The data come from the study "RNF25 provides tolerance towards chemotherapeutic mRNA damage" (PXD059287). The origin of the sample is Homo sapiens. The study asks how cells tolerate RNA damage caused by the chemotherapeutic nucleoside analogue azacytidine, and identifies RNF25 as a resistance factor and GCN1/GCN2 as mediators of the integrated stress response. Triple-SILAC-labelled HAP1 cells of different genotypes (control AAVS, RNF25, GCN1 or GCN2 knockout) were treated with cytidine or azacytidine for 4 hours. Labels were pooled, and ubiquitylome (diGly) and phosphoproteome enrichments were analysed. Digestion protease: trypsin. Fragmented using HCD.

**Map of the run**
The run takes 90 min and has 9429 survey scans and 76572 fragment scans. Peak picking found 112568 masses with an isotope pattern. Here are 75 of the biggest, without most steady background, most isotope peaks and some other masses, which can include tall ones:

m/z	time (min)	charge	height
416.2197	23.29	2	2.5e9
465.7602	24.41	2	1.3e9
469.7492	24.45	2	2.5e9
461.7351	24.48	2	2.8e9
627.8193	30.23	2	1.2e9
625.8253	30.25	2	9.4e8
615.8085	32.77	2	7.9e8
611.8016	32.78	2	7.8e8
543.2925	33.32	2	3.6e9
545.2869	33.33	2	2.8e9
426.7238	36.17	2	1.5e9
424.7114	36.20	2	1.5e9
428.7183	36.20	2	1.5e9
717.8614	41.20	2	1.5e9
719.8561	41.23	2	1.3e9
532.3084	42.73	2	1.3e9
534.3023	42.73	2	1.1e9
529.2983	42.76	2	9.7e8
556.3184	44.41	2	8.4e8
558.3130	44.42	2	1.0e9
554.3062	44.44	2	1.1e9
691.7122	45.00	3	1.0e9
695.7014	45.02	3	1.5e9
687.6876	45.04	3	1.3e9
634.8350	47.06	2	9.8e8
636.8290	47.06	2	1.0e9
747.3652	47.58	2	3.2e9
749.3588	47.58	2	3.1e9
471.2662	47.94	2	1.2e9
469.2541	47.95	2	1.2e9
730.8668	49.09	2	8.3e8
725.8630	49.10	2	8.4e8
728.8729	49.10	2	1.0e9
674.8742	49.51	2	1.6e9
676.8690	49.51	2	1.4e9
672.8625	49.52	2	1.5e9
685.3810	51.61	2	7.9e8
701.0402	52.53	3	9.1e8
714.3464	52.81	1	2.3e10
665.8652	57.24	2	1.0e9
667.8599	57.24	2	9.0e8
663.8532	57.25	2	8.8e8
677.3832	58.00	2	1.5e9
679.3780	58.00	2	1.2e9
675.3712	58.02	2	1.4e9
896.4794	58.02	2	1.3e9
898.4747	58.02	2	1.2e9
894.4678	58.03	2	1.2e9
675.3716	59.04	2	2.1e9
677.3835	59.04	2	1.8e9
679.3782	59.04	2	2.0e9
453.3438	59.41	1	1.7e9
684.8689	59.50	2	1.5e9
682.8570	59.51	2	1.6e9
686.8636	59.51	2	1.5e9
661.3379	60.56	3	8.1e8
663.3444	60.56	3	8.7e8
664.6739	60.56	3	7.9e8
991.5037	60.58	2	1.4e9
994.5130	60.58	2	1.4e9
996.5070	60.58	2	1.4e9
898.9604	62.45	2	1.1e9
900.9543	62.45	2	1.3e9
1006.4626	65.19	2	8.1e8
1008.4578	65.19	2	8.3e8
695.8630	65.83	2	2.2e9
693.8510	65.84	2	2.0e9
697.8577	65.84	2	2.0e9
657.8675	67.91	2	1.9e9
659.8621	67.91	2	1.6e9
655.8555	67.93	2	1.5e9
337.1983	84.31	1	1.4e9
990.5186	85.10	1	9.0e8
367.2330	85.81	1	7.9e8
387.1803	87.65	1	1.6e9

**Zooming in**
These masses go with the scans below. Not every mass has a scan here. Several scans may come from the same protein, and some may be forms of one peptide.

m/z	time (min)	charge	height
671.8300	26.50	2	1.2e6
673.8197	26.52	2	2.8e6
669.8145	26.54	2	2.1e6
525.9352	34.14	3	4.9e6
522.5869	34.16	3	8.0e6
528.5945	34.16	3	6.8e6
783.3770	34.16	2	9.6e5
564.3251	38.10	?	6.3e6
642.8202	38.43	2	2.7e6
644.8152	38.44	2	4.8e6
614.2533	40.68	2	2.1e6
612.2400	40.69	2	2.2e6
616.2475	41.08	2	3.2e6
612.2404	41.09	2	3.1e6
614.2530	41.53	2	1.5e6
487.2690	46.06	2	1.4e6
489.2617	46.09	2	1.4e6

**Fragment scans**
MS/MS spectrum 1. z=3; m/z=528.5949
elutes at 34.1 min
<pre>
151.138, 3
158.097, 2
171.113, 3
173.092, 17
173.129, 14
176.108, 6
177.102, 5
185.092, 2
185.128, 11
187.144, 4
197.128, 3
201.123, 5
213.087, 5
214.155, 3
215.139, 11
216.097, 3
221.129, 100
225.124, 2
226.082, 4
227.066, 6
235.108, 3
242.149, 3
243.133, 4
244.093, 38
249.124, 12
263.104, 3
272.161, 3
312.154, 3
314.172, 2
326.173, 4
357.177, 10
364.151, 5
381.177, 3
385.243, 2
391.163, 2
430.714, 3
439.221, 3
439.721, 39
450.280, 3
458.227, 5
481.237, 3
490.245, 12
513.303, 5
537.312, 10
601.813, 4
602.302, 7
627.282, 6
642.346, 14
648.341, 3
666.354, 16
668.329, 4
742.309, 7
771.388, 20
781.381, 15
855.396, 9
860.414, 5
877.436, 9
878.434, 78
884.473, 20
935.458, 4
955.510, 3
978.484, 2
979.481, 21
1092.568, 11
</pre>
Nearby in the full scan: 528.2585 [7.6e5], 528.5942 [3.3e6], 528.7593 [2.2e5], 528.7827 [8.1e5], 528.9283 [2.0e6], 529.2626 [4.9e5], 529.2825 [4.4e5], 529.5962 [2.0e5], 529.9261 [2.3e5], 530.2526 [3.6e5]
Annotated peaks: 185.128 = y1 | 314.172 = y2 | 450.280 = y3 | 537.312 = y4 | 666.354 = y5 | 781.381 = y6 | 878.434 = y7 | 439.721 = y7(2+) | 979.481 = y8 | 490.245 = y8(2+) | 1092.568 = y9 | 668.329 = y11(2+) | 249.124 = b2 | 364.151 = b3 | 648.341 = y5-H2O | 430.714 = y7-H2O(2+) | 481.237 = y8-H2O(2+) | 601.813 = y10-H2O(2+) | 602.302 = y10-NH3(2+) | 221.129 = a2 | 185.092 = int(PD-CO) | 187.144 = int(LT-CO) | 197.128 = int(LT-H2O) | 213.087 = int(PD) | 214.155 = int(QL-CO) | 215.139 = int(LT) | 216.097 = int(DQ-CO) | 235.108 = int(FD-CO) | 242.149 = int(QL) | 244.093 = int(DQ) | 263.104 = int(FD) | 357.177 = int(DQL) | 391.163 = int(FDQ) | 458.227 = int(DQLT)
What it could be: {"TFDQLTPDESK[Label:13C(6)15N(2)]ER[Label:13C(6)15N(4)]": 0.99}
From: Reticulocalbin-1 (RCN1, Q15293)

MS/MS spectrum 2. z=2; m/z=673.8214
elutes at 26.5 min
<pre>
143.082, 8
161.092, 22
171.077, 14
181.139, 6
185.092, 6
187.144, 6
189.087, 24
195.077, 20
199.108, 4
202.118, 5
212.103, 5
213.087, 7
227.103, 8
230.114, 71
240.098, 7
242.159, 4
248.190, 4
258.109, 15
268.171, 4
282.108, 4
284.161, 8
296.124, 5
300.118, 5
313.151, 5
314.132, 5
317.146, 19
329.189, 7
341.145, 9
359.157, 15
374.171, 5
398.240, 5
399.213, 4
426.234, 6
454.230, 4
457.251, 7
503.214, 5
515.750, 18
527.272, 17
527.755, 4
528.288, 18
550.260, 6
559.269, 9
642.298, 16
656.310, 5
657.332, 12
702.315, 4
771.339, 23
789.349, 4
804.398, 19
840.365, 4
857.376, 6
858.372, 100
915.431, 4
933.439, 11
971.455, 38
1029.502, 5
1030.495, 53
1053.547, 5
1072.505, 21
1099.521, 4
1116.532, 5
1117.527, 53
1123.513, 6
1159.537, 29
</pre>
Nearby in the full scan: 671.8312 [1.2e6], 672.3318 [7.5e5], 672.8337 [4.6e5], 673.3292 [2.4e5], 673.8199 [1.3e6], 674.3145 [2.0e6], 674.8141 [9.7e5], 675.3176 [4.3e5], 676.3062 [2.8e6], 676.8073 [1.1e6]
Annotated peaks: 242.159 = y2 | 329.189 = y3 | 457.251 = y4 | 528.288 = y5 | 657.332 = y6 | 804.398 = y7 | 933.439 = y8 | 1030.495 = y9 | 515.750 = y9(2+) | 1117.527 = y10 | 559.269 = y10(2+) | 230.114 = b2 | 317.146 = b3 | 915.431 = y8-H2O | 1099.521 = y10-H2O | 550.260 = y10-H2O(2+) | 212.103 = b2-H2O | 213.087 = b2-NH3 | 300.118 = b3-NH3 | 202.118 = a2 | 313.151 = int(QSP) | 374.171 = int(PEF) | 503.214 = int(PEFE)
What it could be: {"TQSPEFEAQSSK[Label:13C(6)15N(2)]": 0.99}
From: Zinc finger protein 768 (ZNF768, Q9H5H4)

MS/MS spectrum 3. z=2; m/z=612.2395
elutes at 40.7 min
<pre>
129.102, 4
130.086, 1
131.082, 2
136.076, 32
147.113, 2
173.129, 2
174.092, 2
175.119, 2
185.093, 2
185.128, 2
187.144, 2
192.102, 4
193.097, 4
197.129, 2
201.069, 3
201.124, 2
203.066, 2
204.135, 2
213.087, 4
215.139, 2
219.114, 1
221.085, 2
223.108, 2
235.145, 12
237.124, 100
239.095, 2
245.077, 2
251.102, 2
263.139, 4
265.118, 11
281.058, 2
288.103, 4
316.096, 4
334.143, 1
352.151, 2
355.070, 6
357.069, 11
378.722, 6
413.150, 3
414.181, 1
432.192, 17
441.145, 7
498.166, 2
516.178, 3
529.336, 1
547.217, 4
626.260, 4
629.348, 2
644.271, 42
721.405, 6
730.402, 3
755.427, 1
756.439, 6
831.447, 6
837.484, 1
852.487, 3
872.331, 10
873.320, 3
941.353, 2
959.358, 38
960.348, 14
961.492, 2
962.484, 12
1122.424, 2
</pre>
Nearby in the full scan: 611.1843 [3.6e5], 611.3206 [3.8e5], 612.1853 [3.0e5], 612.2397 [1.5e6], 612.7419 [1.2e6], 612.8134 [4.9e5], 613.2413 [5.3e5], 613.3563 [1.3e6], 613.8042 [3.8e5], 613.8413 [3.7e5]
Annotated peaks: 147.113 = y1 | 204.135 = y2 | 432.192 = y3 | 547.217 = y4 | 644.271 = y5 | 872.331 = y6 | 959.358 = y7 | 1122.424 = y8 | 265.118 = b2 | 352.151 = b3 | 129.102 = y1-H2O | 130.086 = y1-NH3 | 414.181 = y3-H2O | 626.260 = y5-H2O | 941.353 = y7-H2O | 334.143 = b3-H2O | 237.124 = a2 | 185.093 = int(PD-CO) | 213.087 = int(PD) | 223.108 = int(YS-CO) | 251.102 = int(YS) | 288.103 = int(SC[+125.0477]-CO) | 316.096 = int(SC[+125.0477]) | 413.150 = int(SC[+125.0477]P) | 441.145 = int(C[+125.0477]PD) | 498.166 = int(PDC[+125.0477]G) | 136.076 = immonium Y
What it could be: {"TYSC[+125.0477]PDC[+125.0477]GK": 0.90}
From: Zinc finger protein 768 (ZNF768, Q9H5H4)

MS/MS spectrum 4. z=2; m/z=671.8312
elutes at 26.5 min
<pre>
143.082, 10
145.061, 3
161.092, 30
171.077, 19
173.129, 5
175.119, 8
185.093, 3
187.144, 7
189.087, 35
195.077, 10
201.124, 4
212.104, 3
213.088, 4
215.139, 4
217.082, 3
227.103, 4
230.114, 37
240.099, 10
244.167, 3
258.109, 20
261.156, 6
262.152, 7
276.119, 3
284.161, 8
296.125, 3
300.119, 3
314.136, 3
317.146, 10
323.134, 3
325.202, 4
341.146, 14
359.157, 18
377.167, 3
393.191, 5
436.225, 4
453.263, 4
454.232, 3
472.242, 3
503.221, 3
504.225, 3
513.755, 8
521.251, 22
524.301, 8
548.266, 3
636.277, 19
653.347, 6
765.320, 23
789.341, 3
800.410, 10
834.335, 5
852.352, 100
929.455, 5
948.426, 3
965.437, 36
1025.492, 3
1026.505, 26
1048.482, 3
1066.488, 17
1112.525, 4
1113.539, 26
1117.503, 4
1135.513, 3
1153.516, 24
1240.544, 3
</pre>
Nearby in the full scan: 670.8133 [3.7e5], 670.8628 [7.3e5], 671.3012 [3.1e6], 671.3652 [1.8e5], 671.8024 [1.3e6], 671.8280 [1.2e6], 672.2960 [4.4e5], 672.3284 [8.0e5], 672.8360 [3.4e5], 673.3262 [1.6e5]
Relative to scan 2, this peptide measures about 3.98 Da lighter. Shared peaks include scan 2's b2 and b3. Moved by the same mass: that scan's y3 to 325.202, y4 to 453.263, y5 to 524.301, y6 to 653.347, y7 to 800.410.
Annotated peaks: 325.202 = y3 | 453.263 = y4 | 524.301 = y5 | 653.347 = y6 | 800.410 = y7 | 929.455 = y8 | 1026.505 = y9 | 513.755 = y9(2+) | 1113.539 = y10 | 230.114 = b2 | 317.146 = b3 | 548.266 = y10-H2O(2+) | 212.104 = b2-H2O | 213.088 = b2-NH3 | 300.119 = b3-NH3 | 296.125 = int(SPE-H2O) | 314.136 = int(SPE)
What it could be: {"TQSPEFEAQSSK[Label:2H(4)]": 0.90}
From: Zinc finger protein 768 (ZNF768, Q9H5H4)

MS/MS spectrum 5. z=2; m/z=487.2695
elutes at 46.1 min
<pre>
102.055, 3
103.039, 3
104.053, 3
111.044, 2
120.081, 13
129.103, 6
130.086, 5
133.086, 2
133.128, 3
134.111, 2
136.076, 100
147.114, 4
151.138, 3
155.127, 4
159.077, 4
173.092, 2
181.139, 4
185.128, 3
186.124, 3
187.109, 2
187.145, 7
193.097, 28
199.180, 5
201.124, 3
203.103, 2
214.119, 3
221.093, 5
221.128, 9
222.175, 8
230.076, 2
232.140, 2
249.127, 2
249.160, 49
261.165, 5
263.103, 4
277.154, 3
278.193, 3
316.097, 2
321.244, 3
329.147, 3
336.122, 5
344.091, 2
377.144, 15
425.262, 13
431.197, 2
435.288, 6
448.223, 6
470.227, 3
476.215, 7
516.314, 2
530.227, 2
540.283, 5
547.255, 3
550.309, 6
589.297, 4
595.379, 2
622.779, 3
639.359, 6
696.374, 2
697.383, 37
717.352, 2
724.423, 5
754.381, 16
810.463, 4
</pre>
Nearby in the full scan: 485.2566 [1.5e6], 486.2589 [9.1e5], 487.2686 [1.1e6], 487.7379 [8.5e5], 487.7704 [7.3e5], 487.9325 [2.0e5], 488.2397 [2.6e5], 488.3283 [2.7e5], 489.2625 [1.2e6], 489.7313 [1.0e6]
Annotated peaks: 151.138 = y1 | 222.175 = y2 | 321.244 = y3 | 435.288 = y4 | 550.309 = y5 | 697.383 = y6 | 810.463 = y7 | 277.154 = b2 | 133.128 = y1-H2O | 134.111 = y1-NH3 | 249.160 = a2 | 186.124 = int(NV-CO) | 214.119 = int(NV) | 230.076 = int(DN) | 263.103 = int(FD) | 329.147 = int(DNV) | 377.144 = int(FDN) | 476.215 = int(FDNV) | 120.081 = immonium F | 136.076 = immonium Y
What it could be: {"YIFDNVAK[Label:2H(4)]": 0.99}
From: Reticulocalbin-1 (RCN1, Q15293)

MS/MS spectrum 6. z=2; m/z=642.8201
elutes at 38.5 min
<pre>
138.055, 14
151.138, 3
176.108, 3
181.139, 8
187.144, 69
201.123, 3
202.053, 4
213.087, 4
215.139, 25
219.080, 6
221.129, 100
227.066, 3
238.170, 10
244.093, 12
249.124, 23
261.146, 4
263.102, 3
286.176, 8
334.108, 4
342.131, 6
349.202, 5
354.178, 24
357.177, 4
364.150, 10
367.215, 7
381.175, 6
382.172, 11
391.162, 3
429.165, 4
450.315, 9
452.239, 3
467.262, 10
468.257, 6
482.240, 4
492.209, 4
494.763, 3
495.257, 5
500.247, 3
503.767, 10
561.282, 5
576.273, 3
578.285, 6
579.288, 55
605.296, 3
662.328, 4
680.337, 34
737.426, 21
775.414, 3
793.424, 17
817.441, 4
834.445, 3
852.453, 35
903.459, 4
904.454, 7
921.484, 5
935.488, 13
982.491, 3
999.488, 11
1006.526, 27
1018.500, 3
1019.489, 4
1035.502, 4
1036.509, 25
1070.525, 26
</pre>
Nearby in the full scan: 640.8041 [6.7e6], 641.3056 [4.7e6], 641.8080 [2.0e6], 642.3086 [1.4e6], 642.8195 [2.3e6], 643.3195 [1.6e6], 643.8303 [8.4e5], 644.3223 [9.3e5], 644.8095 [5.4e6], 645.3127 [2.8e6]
Compared with scan 1, the neutral mass is about 299.14 Da lighter. The peaks in common include that scan's b2 and b3. Moved by the same mass: scan 1's y3 to 151.138 (y1 here), y4 to 238.170 (y2 here), y5 to 367.215 (y3 here), y6 to 482.240 (y4 here), y7 to 579.288 (y5 here).
Annotated peaks: 151.138 = y1 | 238.170 = y2 | 367.215 = y3 | 482.240 = y4 | 579.288 = y5 | 680.337 = y6 | 793.424 = y7 | 921.484 = y8 | 1036.509 = y9 | 249.124 = b2 | 364.150 = b3 | 492.209 = b4 | 605.296 = b5 | 349.202 = y3-H2O | 561.282 = y5-H2O | 662.328 = y6-H2O | 775.414 = y7-H2O | 904.454 = y8-NH3 | 452.239 = y8-H2O(2+) | 1018.500 = y9-H2O | 1019.489 = y9-NH3 | 221.129 = a2 | 187.144 = int(LT-CO) | 213.087 = int(PD) | 215.139 = int(LT) | 244.093 = int(DQ) | 263.102 = int(FD) | 342.131 = int(PDE) | 357.177 = int(DQL) | 391.162 = int(FDQ) | 429.165 = int(PDES)
What it could be: {"TFDQLTPDESK[Label:2H(4)]": 0.99}
From: Reticulocalbin-1 (RCN1, Q15293)

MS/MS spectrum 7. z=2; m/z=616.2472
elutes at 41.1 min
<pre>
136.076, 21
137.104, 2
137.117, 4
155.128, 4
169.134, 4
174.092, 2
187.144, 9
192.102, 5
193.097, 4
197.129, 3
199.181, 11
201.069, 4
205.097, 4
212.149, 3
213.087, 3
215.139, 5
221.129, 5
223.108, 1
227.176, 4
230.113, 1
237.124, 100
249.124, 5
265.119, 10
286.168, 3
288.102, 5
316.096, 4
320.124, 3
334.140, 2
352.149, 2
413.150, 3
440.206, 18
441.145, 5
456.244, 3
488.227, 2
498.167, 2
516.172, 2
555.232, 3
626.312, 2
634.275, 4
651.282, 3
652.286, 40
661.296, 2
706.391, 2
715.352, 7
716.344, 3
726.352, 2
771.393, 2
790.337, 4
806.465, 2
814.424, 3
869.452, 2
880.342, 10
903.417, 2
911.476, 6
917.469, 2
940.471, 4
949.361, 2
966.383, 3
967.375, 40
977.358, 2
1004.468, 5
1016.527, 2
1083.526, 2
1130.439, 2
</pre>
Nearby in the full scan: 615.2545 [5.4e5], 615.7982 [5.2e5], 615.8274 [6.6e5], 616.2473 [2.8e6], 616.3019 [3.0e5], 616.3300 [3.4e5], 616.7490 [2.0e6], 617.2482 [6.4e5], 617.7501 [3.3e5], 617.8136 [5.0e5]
Relative to scan 3, this peptide measures about 8.02 Da heavier. Shared peaks include that scan's b2 and b3. Shifted by that mass: that scan's y1 to 155.128, y2 to 212.149, y3 to 440.206, y4 to 555.232, y5 to 652.286.
Annotated peaks: 155.128 = y1 | 212.149 = y2 | 440.206 = y3 | 555.232 = y4 | 652.286 = y5 | 880.342 = y6 | 967.375 = y7 | 1130.439 = y8 | 265.119 = b2 | 352.149 = b3 | 137.117 = y1-H2O | 634.275 = y5-H2O | 949.361 = y7-H2O | 334.140 = b3-H2O | 237.124 = a2 | 213.087 = int(PD) | 288.102 = int(SC[+125.0477]-CO) | 316.096 = int(SC[+125.0477]) | 413.150 = int(SC[+125.0477]P) | 441.145 = int(C[+125.0477]PD) | 498.167 = int(PDC[+125.0477]G) | 136.076 = immonium Y
What it could be: {"TYSC[+125.0477]PDC[+125.0477]GK[+8.0142]": 0.90}
From: Zinc finger protein 768 (ZNF768, Q9H5H4)

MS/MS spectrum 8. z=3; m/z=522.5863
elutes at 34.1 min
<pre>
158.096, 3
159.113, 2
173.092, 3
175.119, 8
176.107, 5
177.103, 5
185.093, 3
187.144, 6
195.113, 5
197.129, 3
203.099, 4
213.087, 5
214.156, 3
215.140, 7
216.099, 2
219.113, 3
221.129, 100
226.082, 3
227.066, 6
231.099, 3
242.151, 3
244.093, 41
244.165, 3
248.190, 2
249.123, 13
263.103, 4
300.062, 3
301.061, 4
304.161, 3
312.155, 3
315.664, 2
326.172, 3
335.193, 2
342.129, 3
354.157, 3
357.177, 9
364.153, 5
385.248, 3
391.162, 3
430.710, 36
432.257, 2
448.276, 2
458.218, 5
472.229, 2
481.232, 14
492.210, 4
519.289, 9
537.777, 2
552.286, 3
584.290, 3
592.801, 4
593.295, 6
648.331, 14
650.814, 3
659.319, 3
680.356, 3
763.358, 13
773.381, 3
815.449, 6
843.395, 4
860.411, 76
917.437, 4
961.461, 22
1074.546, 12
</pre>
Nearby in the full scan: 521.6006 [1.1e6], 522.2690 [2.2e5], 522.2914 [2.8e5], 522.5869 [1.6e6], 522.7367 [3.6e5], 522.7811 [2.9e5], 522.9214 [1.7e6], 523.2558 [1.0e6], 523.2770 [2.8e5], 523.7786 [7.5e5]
Against scan 1, this peptide measures about 18.03 Da lighter. Shared peaks include scan 1's b2 and b3. Moved by the same mass: scan 1's y3 to 432.257, y4 to 519.289, y5 to 648.331, y6 to 763.358, y7 to 860.411.
Annotated peaks: 175.119 = y1 | 304.161 = y2 | 432.257 = y3 | 519.289 = y4 | 648.331 = y5 | 763.358 = y6 | 860.411 = y7 | 430.710 = y7(2+) | 961.461 = y8 | 481.232 = y8(2+) | 1074.546 = y9 | 537.777 = y9(2+) | 659.319 = y11(2+) | 249.123 = b2 | 364.153 = b3 | 492.210 = b4 | 315.664 = y5-H2O(2+) | 472.229 = y8-H2O(2+) | 592.801 = y10-H2O(2+) | 593.295 = y10-NH3(2+) | 221.129 = a2 | 185.093 = int(PD-CO) | 187.144 = int(LT-CO) | 197.129 = int(LT-H2O) | 213.087 = int(PD) | 214.156 = int(QL-CO) | 215.140 = int(LT) | 216.099 = int(DQ-CO) | 242.151 = int(QL) | 244.093 = int(DQ) | 263.103 = int(FD) | 342.129 = int(PDE) | 357.177 = int(DQL) | 391.162 = int(FDQ)
What it could be: {"TFDQLTPDESKER": 0.99}
From: Reticulocalbin-1 (RCN1, Q15293)

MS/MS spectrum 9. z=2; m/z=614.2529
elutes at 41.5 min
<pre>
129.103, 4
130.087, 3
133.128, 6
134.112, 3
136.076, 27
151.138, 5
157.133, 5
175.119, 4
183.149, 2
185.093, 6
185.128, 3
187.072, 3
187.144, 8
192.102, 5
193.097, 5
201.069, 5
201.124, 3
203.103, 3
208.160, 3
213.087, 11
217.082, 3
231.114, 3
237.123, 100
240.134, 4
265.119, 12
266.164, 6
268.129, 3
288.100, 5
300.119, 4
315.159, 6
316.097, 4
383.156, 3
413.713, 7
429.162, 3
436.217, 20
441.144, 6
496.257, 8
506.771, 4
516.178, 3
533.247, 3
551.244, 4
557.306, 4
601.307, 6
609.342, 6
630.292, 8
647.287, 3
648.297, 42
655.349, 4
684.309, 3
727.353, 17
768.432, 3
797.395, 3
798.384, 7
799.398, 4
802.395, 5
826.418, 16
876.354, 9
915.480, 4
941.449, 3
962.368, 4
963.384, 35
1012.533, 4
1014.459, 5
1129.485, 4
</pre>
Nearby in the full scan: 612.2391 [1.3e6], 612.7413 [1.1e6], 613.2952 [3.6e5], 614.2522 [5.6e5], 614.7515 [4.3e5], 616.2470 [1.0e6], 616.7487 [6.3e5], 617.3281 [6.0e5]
Relative to scan 3, this peptide measures about 4.03 Da heavier. Shared peaks include scan 3's b2. Shifted by that mass: that scan's y1 to 151.138, y2 to 208.160, y3 to 436.217, y4 to 551.244, y5 to 648.297.
Annotated peaks: 151.138 = y1 | 208.160 = y2 | 436.217 = y3 | 551.244 = y4 | 648.297 = y5 | 876.354 = y6 | 963.384 = y7 | 265.119 = b2 | 133.128 = y1-H2O | 134.112 = y1-NH3 | 630.292 = y5-H2O | 237.123 = a2 | 185.093 = int(PD-CO) | 213.087 = int(PD) | 288.100 = int(SC[+125.0477]-CO) | 316.097 = int(SC[+125.0477]) | 441.144 = int(C[+125.0477]PD) | 136.076 = immonium Y
What it could be: {"TYSC[+125.0477]PDC[+125.0477]GK[+4.0251]": 0.90}
From: Zinc finger protein 768 (ZNF768, Q9H5H4)

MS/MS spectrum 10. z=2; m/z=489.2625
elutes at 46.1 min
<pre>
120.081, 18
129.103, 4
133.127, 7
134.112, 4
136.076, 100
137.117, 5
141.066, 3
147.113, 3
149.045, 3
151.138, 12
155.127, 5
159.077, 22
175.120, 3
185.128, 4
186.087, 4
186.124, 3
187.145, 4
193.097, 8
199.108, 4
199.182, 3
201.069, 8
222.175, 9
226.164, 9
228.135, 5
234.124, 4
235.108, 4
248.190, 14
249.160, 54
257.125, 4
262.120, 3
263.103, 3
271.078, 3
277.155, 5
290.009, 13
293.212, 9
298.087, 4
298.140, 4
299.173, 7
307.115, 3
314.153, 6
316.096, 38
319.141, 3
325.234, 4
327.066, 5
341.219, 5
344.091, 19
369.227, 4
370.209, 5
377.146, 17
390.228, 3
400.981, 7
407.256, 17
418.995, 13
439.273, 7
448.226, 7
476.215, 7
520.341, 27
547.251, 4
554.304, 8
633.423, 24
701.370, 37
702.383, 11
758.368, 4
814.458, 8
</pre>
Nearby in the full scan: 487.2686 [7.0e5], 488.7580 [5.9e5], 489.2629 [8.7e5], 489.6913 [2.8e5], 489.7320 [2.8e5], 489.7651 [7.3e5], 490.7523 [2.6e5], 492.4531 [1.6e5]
Against scan 5, the neutral mass is about 3.99 Da heavier. Shared peaks include that scan's b2. Moved by the same mass: that scan's y1 to 155.127, y2 to 226.164, y3 to 325.234, y4 to 439.273, y5 to 554.304.
Annotated peaks: 155.127 = y1 | 226.164 = y2 | 325.234 = y3 | 439.273 = y4 | 554.304 = y5 | 701.370 = y6 | 814.458 = y7 | 277.155 = b2 | 137.117 = y1-H2O | 249.160 = a2 | 377.146 = int(FDN) | 476.215 = int(FDNV) | 120.081 = immonium F | 136.076 = immonium Y
What it could be: {"YIFDNVAK[Label:13C(6)15N(2)]": 0.99}
From: Reticulocalbin-1 (RCN1, Q15293)

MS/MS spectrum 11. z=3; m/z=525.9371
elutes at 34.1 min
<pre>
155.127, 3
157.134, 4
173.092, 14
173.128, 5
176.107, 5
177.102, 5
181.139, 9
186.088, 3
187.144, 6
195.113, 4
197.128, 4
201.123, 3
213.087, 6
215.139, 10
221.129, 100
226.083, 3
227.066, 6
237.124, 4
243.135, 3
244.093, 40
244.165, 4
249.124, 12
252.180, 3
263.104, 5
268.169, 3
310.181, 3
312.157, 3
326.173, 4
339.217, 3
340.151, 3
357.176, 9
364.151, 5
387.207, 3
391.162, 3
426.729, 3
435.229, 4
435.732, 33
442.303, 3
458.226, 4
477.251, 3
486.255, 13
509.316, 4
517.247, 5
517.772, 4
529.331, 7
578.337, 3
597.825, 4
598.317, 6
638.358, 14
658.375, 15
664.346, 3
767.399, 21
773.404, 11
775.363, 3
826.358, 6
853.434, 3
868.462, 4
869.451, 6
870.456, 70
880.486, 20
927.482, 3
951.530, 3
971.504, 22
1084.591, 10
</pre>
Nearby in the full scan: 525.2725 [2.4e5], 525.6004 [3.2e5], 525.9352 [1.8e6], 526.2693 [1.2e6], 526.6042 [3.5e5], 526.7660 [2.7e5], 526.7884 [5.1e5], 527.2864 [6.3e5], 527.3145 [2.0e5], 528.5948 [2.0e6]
Compared with scan 8, the neutral mass is about 10.05 Da heavier. Shared peaks include scan 8's b2 and b3. Moved by the same mass: scan 8's y3 to 442.303, y4 to 529.331, y5 to 658.375, y6 to 773.404, y7 to 870.456.
Annotated peaks: 181.139 = y1 | 310.181 = y2 | 442.303 = y3 | 529.331 = y4 | 658.375 = y5 | 773.404 = y6 | 387.207 = y6(2+) | 870.456 = y7 | 435.732 = y7(2+) | 971.504 = y8 | 486.255 = y8(2+) | 1084.591 = y9 | 664.346 = y11(2+) | 249.124 = b2 | 364.151 = b3 | 853.434 = y7-NH3 | 426.729 = y7-H2O(2+) | 477.251 = y8-H2O(2+) | 597.825 = y10-H2O(2+) | 598.317 = y10-NH3(2+) | 221.129 = a2 | 187.144 = int(LT-CO) | 197.128 = int(LT-H2O) | 213.087 = int(PD) | 215.139 = int(LT) | 244.093 = int(DQ) | 263.104 = int(FD) | 357.176 = int(DQL) | 391.162 = int(FDQ) | 458.226 = int(DQLT)
What it could be: {"TFDQLTPDESK[Label:2H(4)]ER[Label:13C(6)]": 0.99}
From: Reticulocalbin-1 (RCN1, Q15293)

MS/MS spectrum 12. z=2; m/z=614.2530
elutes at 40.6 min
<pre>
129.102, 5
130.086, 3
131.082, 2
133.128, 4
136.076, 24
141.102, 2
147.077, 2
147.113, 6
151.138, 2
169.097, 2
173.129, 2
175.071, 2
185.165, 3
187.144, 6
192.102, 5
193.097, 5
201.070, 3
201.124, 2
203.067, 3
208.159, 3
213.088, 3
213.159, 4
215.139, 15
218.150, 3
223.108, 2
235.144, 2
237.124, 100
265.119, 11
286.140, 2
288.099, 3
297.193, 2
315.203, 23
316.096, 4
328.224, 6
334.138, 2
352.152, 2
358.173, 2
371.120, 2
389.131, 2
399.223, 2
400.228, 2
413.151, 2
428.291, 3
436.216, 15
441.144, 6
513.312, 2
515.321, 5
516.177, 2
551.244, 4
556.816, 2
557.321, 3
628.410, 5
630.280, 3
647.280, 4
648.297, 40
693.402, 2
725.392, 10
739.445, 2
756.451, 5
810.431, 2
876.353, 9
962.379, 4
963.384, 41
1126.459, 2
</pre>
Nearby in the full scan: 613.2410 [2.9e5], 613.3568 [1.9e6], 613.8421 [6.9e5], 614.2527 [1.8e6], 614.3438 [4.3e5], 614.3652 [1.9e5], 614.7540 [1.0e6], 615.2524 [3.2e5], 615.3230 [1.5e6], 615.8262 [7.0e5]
The same precursor as scan 9. The peaks in common include that scan's b2, y1, y2, y3, y4, y5, y6 and y7.
Annotated peaks: 151.138 = y1 | 208.159 = y2 | 436.216 = y3 | 551.244 = y4 | 648.297 = y5 | 876.353 = y6 | 963.384 = y7 | 265.119 = b2 | 352.152 = b3 | 133.128 = y1-H2O | 630.280 = y5-H2O | 334.138 = b3-H2O | 237.124 = a2 | 213.088 = int(PD) | 288.099 = int(SC[+125.0477]-CO) | 316.096 = int(SC[+125.0477]) | 413.151 = int(SC[+125.0477]P) | 441.144 = int(C[+125.0477]PD) | 136.076 = immonium Y
What it could be: {"TYSC[+125.0477]PDC[+125.0477]GK[+4.0251]": 0.90}
From: Zinc finger protein 768 (ZNF768, Q9H5H4)

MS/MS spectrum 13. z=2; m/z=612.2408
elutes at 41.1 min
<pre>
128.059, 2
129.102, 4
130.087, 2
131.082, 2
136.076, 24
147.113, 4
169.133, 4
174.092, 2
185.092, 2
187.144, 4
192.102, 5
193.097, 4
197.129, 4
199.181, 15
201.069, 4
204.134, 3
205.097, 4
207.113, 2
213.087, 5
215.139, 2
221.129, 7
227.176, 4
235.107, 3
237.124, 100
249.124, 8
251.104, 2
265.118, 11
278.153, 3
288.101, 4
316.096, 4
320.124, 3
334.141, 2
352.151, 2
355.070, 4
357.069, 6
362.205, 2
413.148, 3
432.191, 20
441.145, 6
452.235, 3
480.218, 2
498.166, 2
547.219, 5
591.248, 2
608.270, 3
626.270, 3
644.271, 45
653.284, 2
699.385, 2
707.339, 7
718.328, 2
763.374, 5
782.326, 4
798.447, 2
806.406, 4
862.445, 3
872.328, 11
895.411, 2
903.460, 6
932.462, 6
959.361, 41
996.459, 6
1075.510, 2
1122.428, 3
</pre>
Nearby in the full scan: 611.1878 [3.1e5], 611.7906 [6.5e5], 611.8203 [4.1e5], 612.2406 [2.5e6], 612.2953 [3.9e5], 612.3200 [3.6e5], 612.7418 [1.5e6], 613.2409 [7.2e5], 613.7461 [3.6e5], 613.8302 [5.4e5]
Same precursor as scan 3 and at about the same time. Shared peaks include that scan's y1, y2, y3, y4, y5, y6, y7 and y8.
Annotated peaks: 147.113 = y1 | 204.134 = y2 | 432.191 = y3 | 547.219 = y4 | 644.271 = y5 | 872.328 = y6 | 959.361 = y7 | 1122.428 = y8 | 265.118 = b2 | 352.151 = b3 | 129.102 = y1-H2O | 130.087 = y1-NH3 | 334.141 = b3-H2O | 237.124 = a2 | 185.092 = int(PD-CO) | 213.087 = int(PD) | 251.104 = int(YS) | 288.101 = int(SC[+125.0477]-CO) | 316.096 = int(SC[+125.0477]) | 413.148 = int(SC[+125.0477]P) | 441.145 = int(C[+125.0477]PD) | 498.166 = int(PDC[+125.0477]G) | 136.076 = immonium Y
What it could be: {"TYSC[+125.0477]PDC[+125.0477]GK": 0.90}
From: Zinc finger protein 768 (ZNF768, Q9H5H4)
Probably co-isolated: FGDPVVQSDMK/2 at m/z 611.79, with 205.097 = b2 | 278.153 = y2 | 320.124 = b3 | 608.270 = y5 | 707.339 = y6 | 806.406 = y7 | 903.460 = y8 | 1075.510 = y10

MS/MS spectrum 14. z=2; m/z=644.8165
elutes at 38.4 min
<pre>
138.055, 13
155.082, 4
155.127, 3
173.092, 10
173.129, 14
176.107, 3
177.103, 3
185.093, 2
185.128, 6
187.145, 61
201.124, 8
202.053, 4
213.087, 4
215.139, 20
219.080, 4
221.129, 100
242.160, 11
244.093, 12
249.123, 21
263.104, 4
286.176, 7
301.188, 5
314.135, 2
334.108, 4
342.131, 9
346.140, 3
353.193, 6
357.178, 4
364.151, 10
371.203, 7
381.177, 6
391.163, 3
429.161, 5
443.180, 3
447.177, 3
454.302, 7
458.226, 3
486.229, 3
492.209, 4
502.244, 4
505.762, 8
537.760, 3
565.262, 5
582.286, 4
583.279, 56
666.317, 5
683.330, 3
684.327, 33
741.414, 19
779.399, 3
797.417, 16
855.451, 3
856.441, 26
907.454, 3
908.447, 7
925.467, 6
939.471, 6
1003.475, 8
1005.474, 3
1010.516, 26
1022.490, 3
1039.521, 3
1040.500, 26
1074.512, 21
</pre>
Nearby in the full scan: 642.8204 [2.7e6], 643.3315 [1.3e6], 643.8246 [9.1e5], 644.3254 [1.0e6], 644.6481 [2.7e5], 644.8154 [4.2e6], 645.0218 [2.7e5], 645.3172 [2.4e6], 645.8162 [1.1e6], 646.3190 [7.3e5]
Compared with scan 6, the neutral mass is about 3.99 Da heavier. The peaks in common include scan 6's b2, b3 and b4. Moved by the same mass: that scan's y1 to 155.127, y2 to 242.160, y3 to 371.203, y4 to 486.229, y5 to 583.279.
Annotated peaks: 155.127 = y1 | 242.160 = y2 | 371.203 = y3 | 486.229 = y4 | 583.279 = y5 | 684.327 = y6 | 797.417 = y7 | 925.467 = y8 | 1040.500 = y9 | 249.123 = b2 | 364.151 = b3 | 492.209 = b4 | 353.193 = y3-H2O | 666.317 = y6-H2O | 779.399 = y7-H2O | 907.454 = y8-H2O | 908.447 = y8-NH3 | 1022.490 = y9-H2O | 346.140 = b3-H2O | 221.129 = a2 | 185.093 = int(PD-CO) | 187.145 = int(LT-CO) | 213.087 = int(PD) | 215.139 = int(LT) | 244.093 = int(DQ) | 263.104 = int(FD) | 314.135 = int(TPD) | 342.131 = int(PDE) | 357.178 = int(DQL) | 391.163 = int(FDQ) | 429.161 = int(PDES) | 443.180 = int(TPDE) | 458.226 = int(DQLT)
What it could be: {"TFDQLTPDESK[Label:13C(6)15N(2)]": 0.90}
From: Reticulocalbin-1 (RCN1, Q15293)

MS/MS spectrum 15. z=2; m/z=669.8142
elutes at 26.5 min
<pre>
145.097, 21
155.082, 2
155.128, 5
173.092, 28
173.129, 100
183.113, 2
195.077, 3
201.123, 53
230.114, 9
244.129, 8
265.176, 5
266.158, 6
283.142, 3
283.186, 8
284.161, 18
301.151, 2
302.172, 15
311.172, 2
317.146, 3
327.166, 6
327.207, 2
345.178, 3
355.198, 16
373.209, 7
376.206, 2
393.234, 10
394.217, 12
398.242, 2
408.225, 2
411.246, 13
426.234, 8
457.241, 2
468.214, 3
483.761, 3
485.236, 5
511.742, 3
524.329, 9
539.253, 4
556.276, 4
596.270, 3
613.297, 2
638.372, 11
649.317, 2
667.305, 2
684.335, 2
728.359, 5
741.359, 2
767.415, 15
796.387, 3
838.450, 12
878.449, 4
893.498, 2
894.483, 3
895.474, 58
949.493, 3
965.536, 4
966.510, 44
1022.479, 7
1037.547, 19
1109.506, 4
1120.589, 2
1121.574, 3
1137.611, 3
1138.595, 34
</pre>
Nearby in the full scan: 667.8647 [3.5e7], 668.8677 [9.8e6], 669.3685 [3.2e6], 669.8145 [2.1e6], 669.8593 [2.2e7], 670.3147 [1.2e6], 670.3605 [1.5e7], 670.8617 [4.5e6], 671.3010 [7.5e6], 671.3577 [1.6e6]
Against scan 4, the neutral mass is about 4.03 Da lighter. Shared peaks include scan 4's b2 and b3. Moved by the same mass, divided by the ion's charge: scan 4's y6 to 649.317, y7 to 796.387, y9 to 1022.479, y9(2+) to 511.742, y10 to 1109.506.
Annotated peaks: 649.317 = y6 | 796.387 = y7 | 1022.479 = y9 | 511.742 = y9(2+) | 1109.506 = y10 | 230.114 = b2 | 317.146 = b3
What it could be: {"TQSPEFEAQSSK": 0.90}
From: Zinc finger protein 768 (ZNF768, Q9H5H4)

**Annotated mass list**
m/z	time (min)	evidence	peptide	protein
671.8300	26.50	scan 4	TQSPEFEAQSSK[Label:2H(4)]	ZNF768
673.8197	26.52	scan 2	TQSPEFEAQSSK[Label:13C(6)15N(2)]	ZNF768
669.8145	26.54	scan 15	TQSPEFEAQSSK	ZNF768
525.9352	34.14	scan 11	TFDQLTPDESK[Label:2H(4)]ER[Label:13C(6)]	RCN1
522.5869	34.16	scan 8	TFDQLTPDESKER	RCN1
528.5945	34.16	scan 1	TFDQLTPDESK[Label:13C(6)15N(2)]ER[Label:13C(6)15N(4)]	RCN1
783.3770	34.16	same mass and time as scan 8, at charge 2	TFDQLTPDESKER	RCN1
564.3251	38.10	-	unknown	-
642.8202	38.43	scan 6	TFDQLTPDESK[Label:2H(4)]	RCN1
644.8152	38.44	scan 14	TFDQLTPDESK[Label:13C(6)15N(2)]	RCN1
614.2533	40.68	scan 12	TYSC[+125.0477]PDC[+125.0477]GK[+4.0251]	ZNF768
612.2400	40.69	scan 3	TYSC[+125.0477]PDC[+125.0477]GK	ZNF768
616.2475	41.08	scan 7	TYSC[+125.0477]PDC[+125.0477]GK[+8.0142]	ZNF768
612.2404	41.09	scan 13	TYSC[+125.0477]PDC[+125.0477]GK	ZNF768
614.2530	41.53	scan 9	TYSC[+125.0477]PDC[+125.0477]GK[+4.0251]	ZNF768
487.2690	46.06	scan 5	YIFDNVAK[Label:2H(4)]	RCN1
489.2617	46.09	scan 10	YIFDNVAK[Label:13C(6)15N(2)]	RCN1

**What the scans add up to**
- Scans 1, 5, 6, 8, 10, 11 and 14: 3 peptides of Reticulocalbin-1 (RCN1, Q15293). These scans cover residues 71-83 and 115-122 of its 331 residues.
- Scans 2, 3, 4, 7, 9, 12, 13 and 15: 2 peptides of Zinc finger protein 768 (ZNF768, Q9H5H4). These scans cover residues 158-169 and 456-464 of its 540 residues.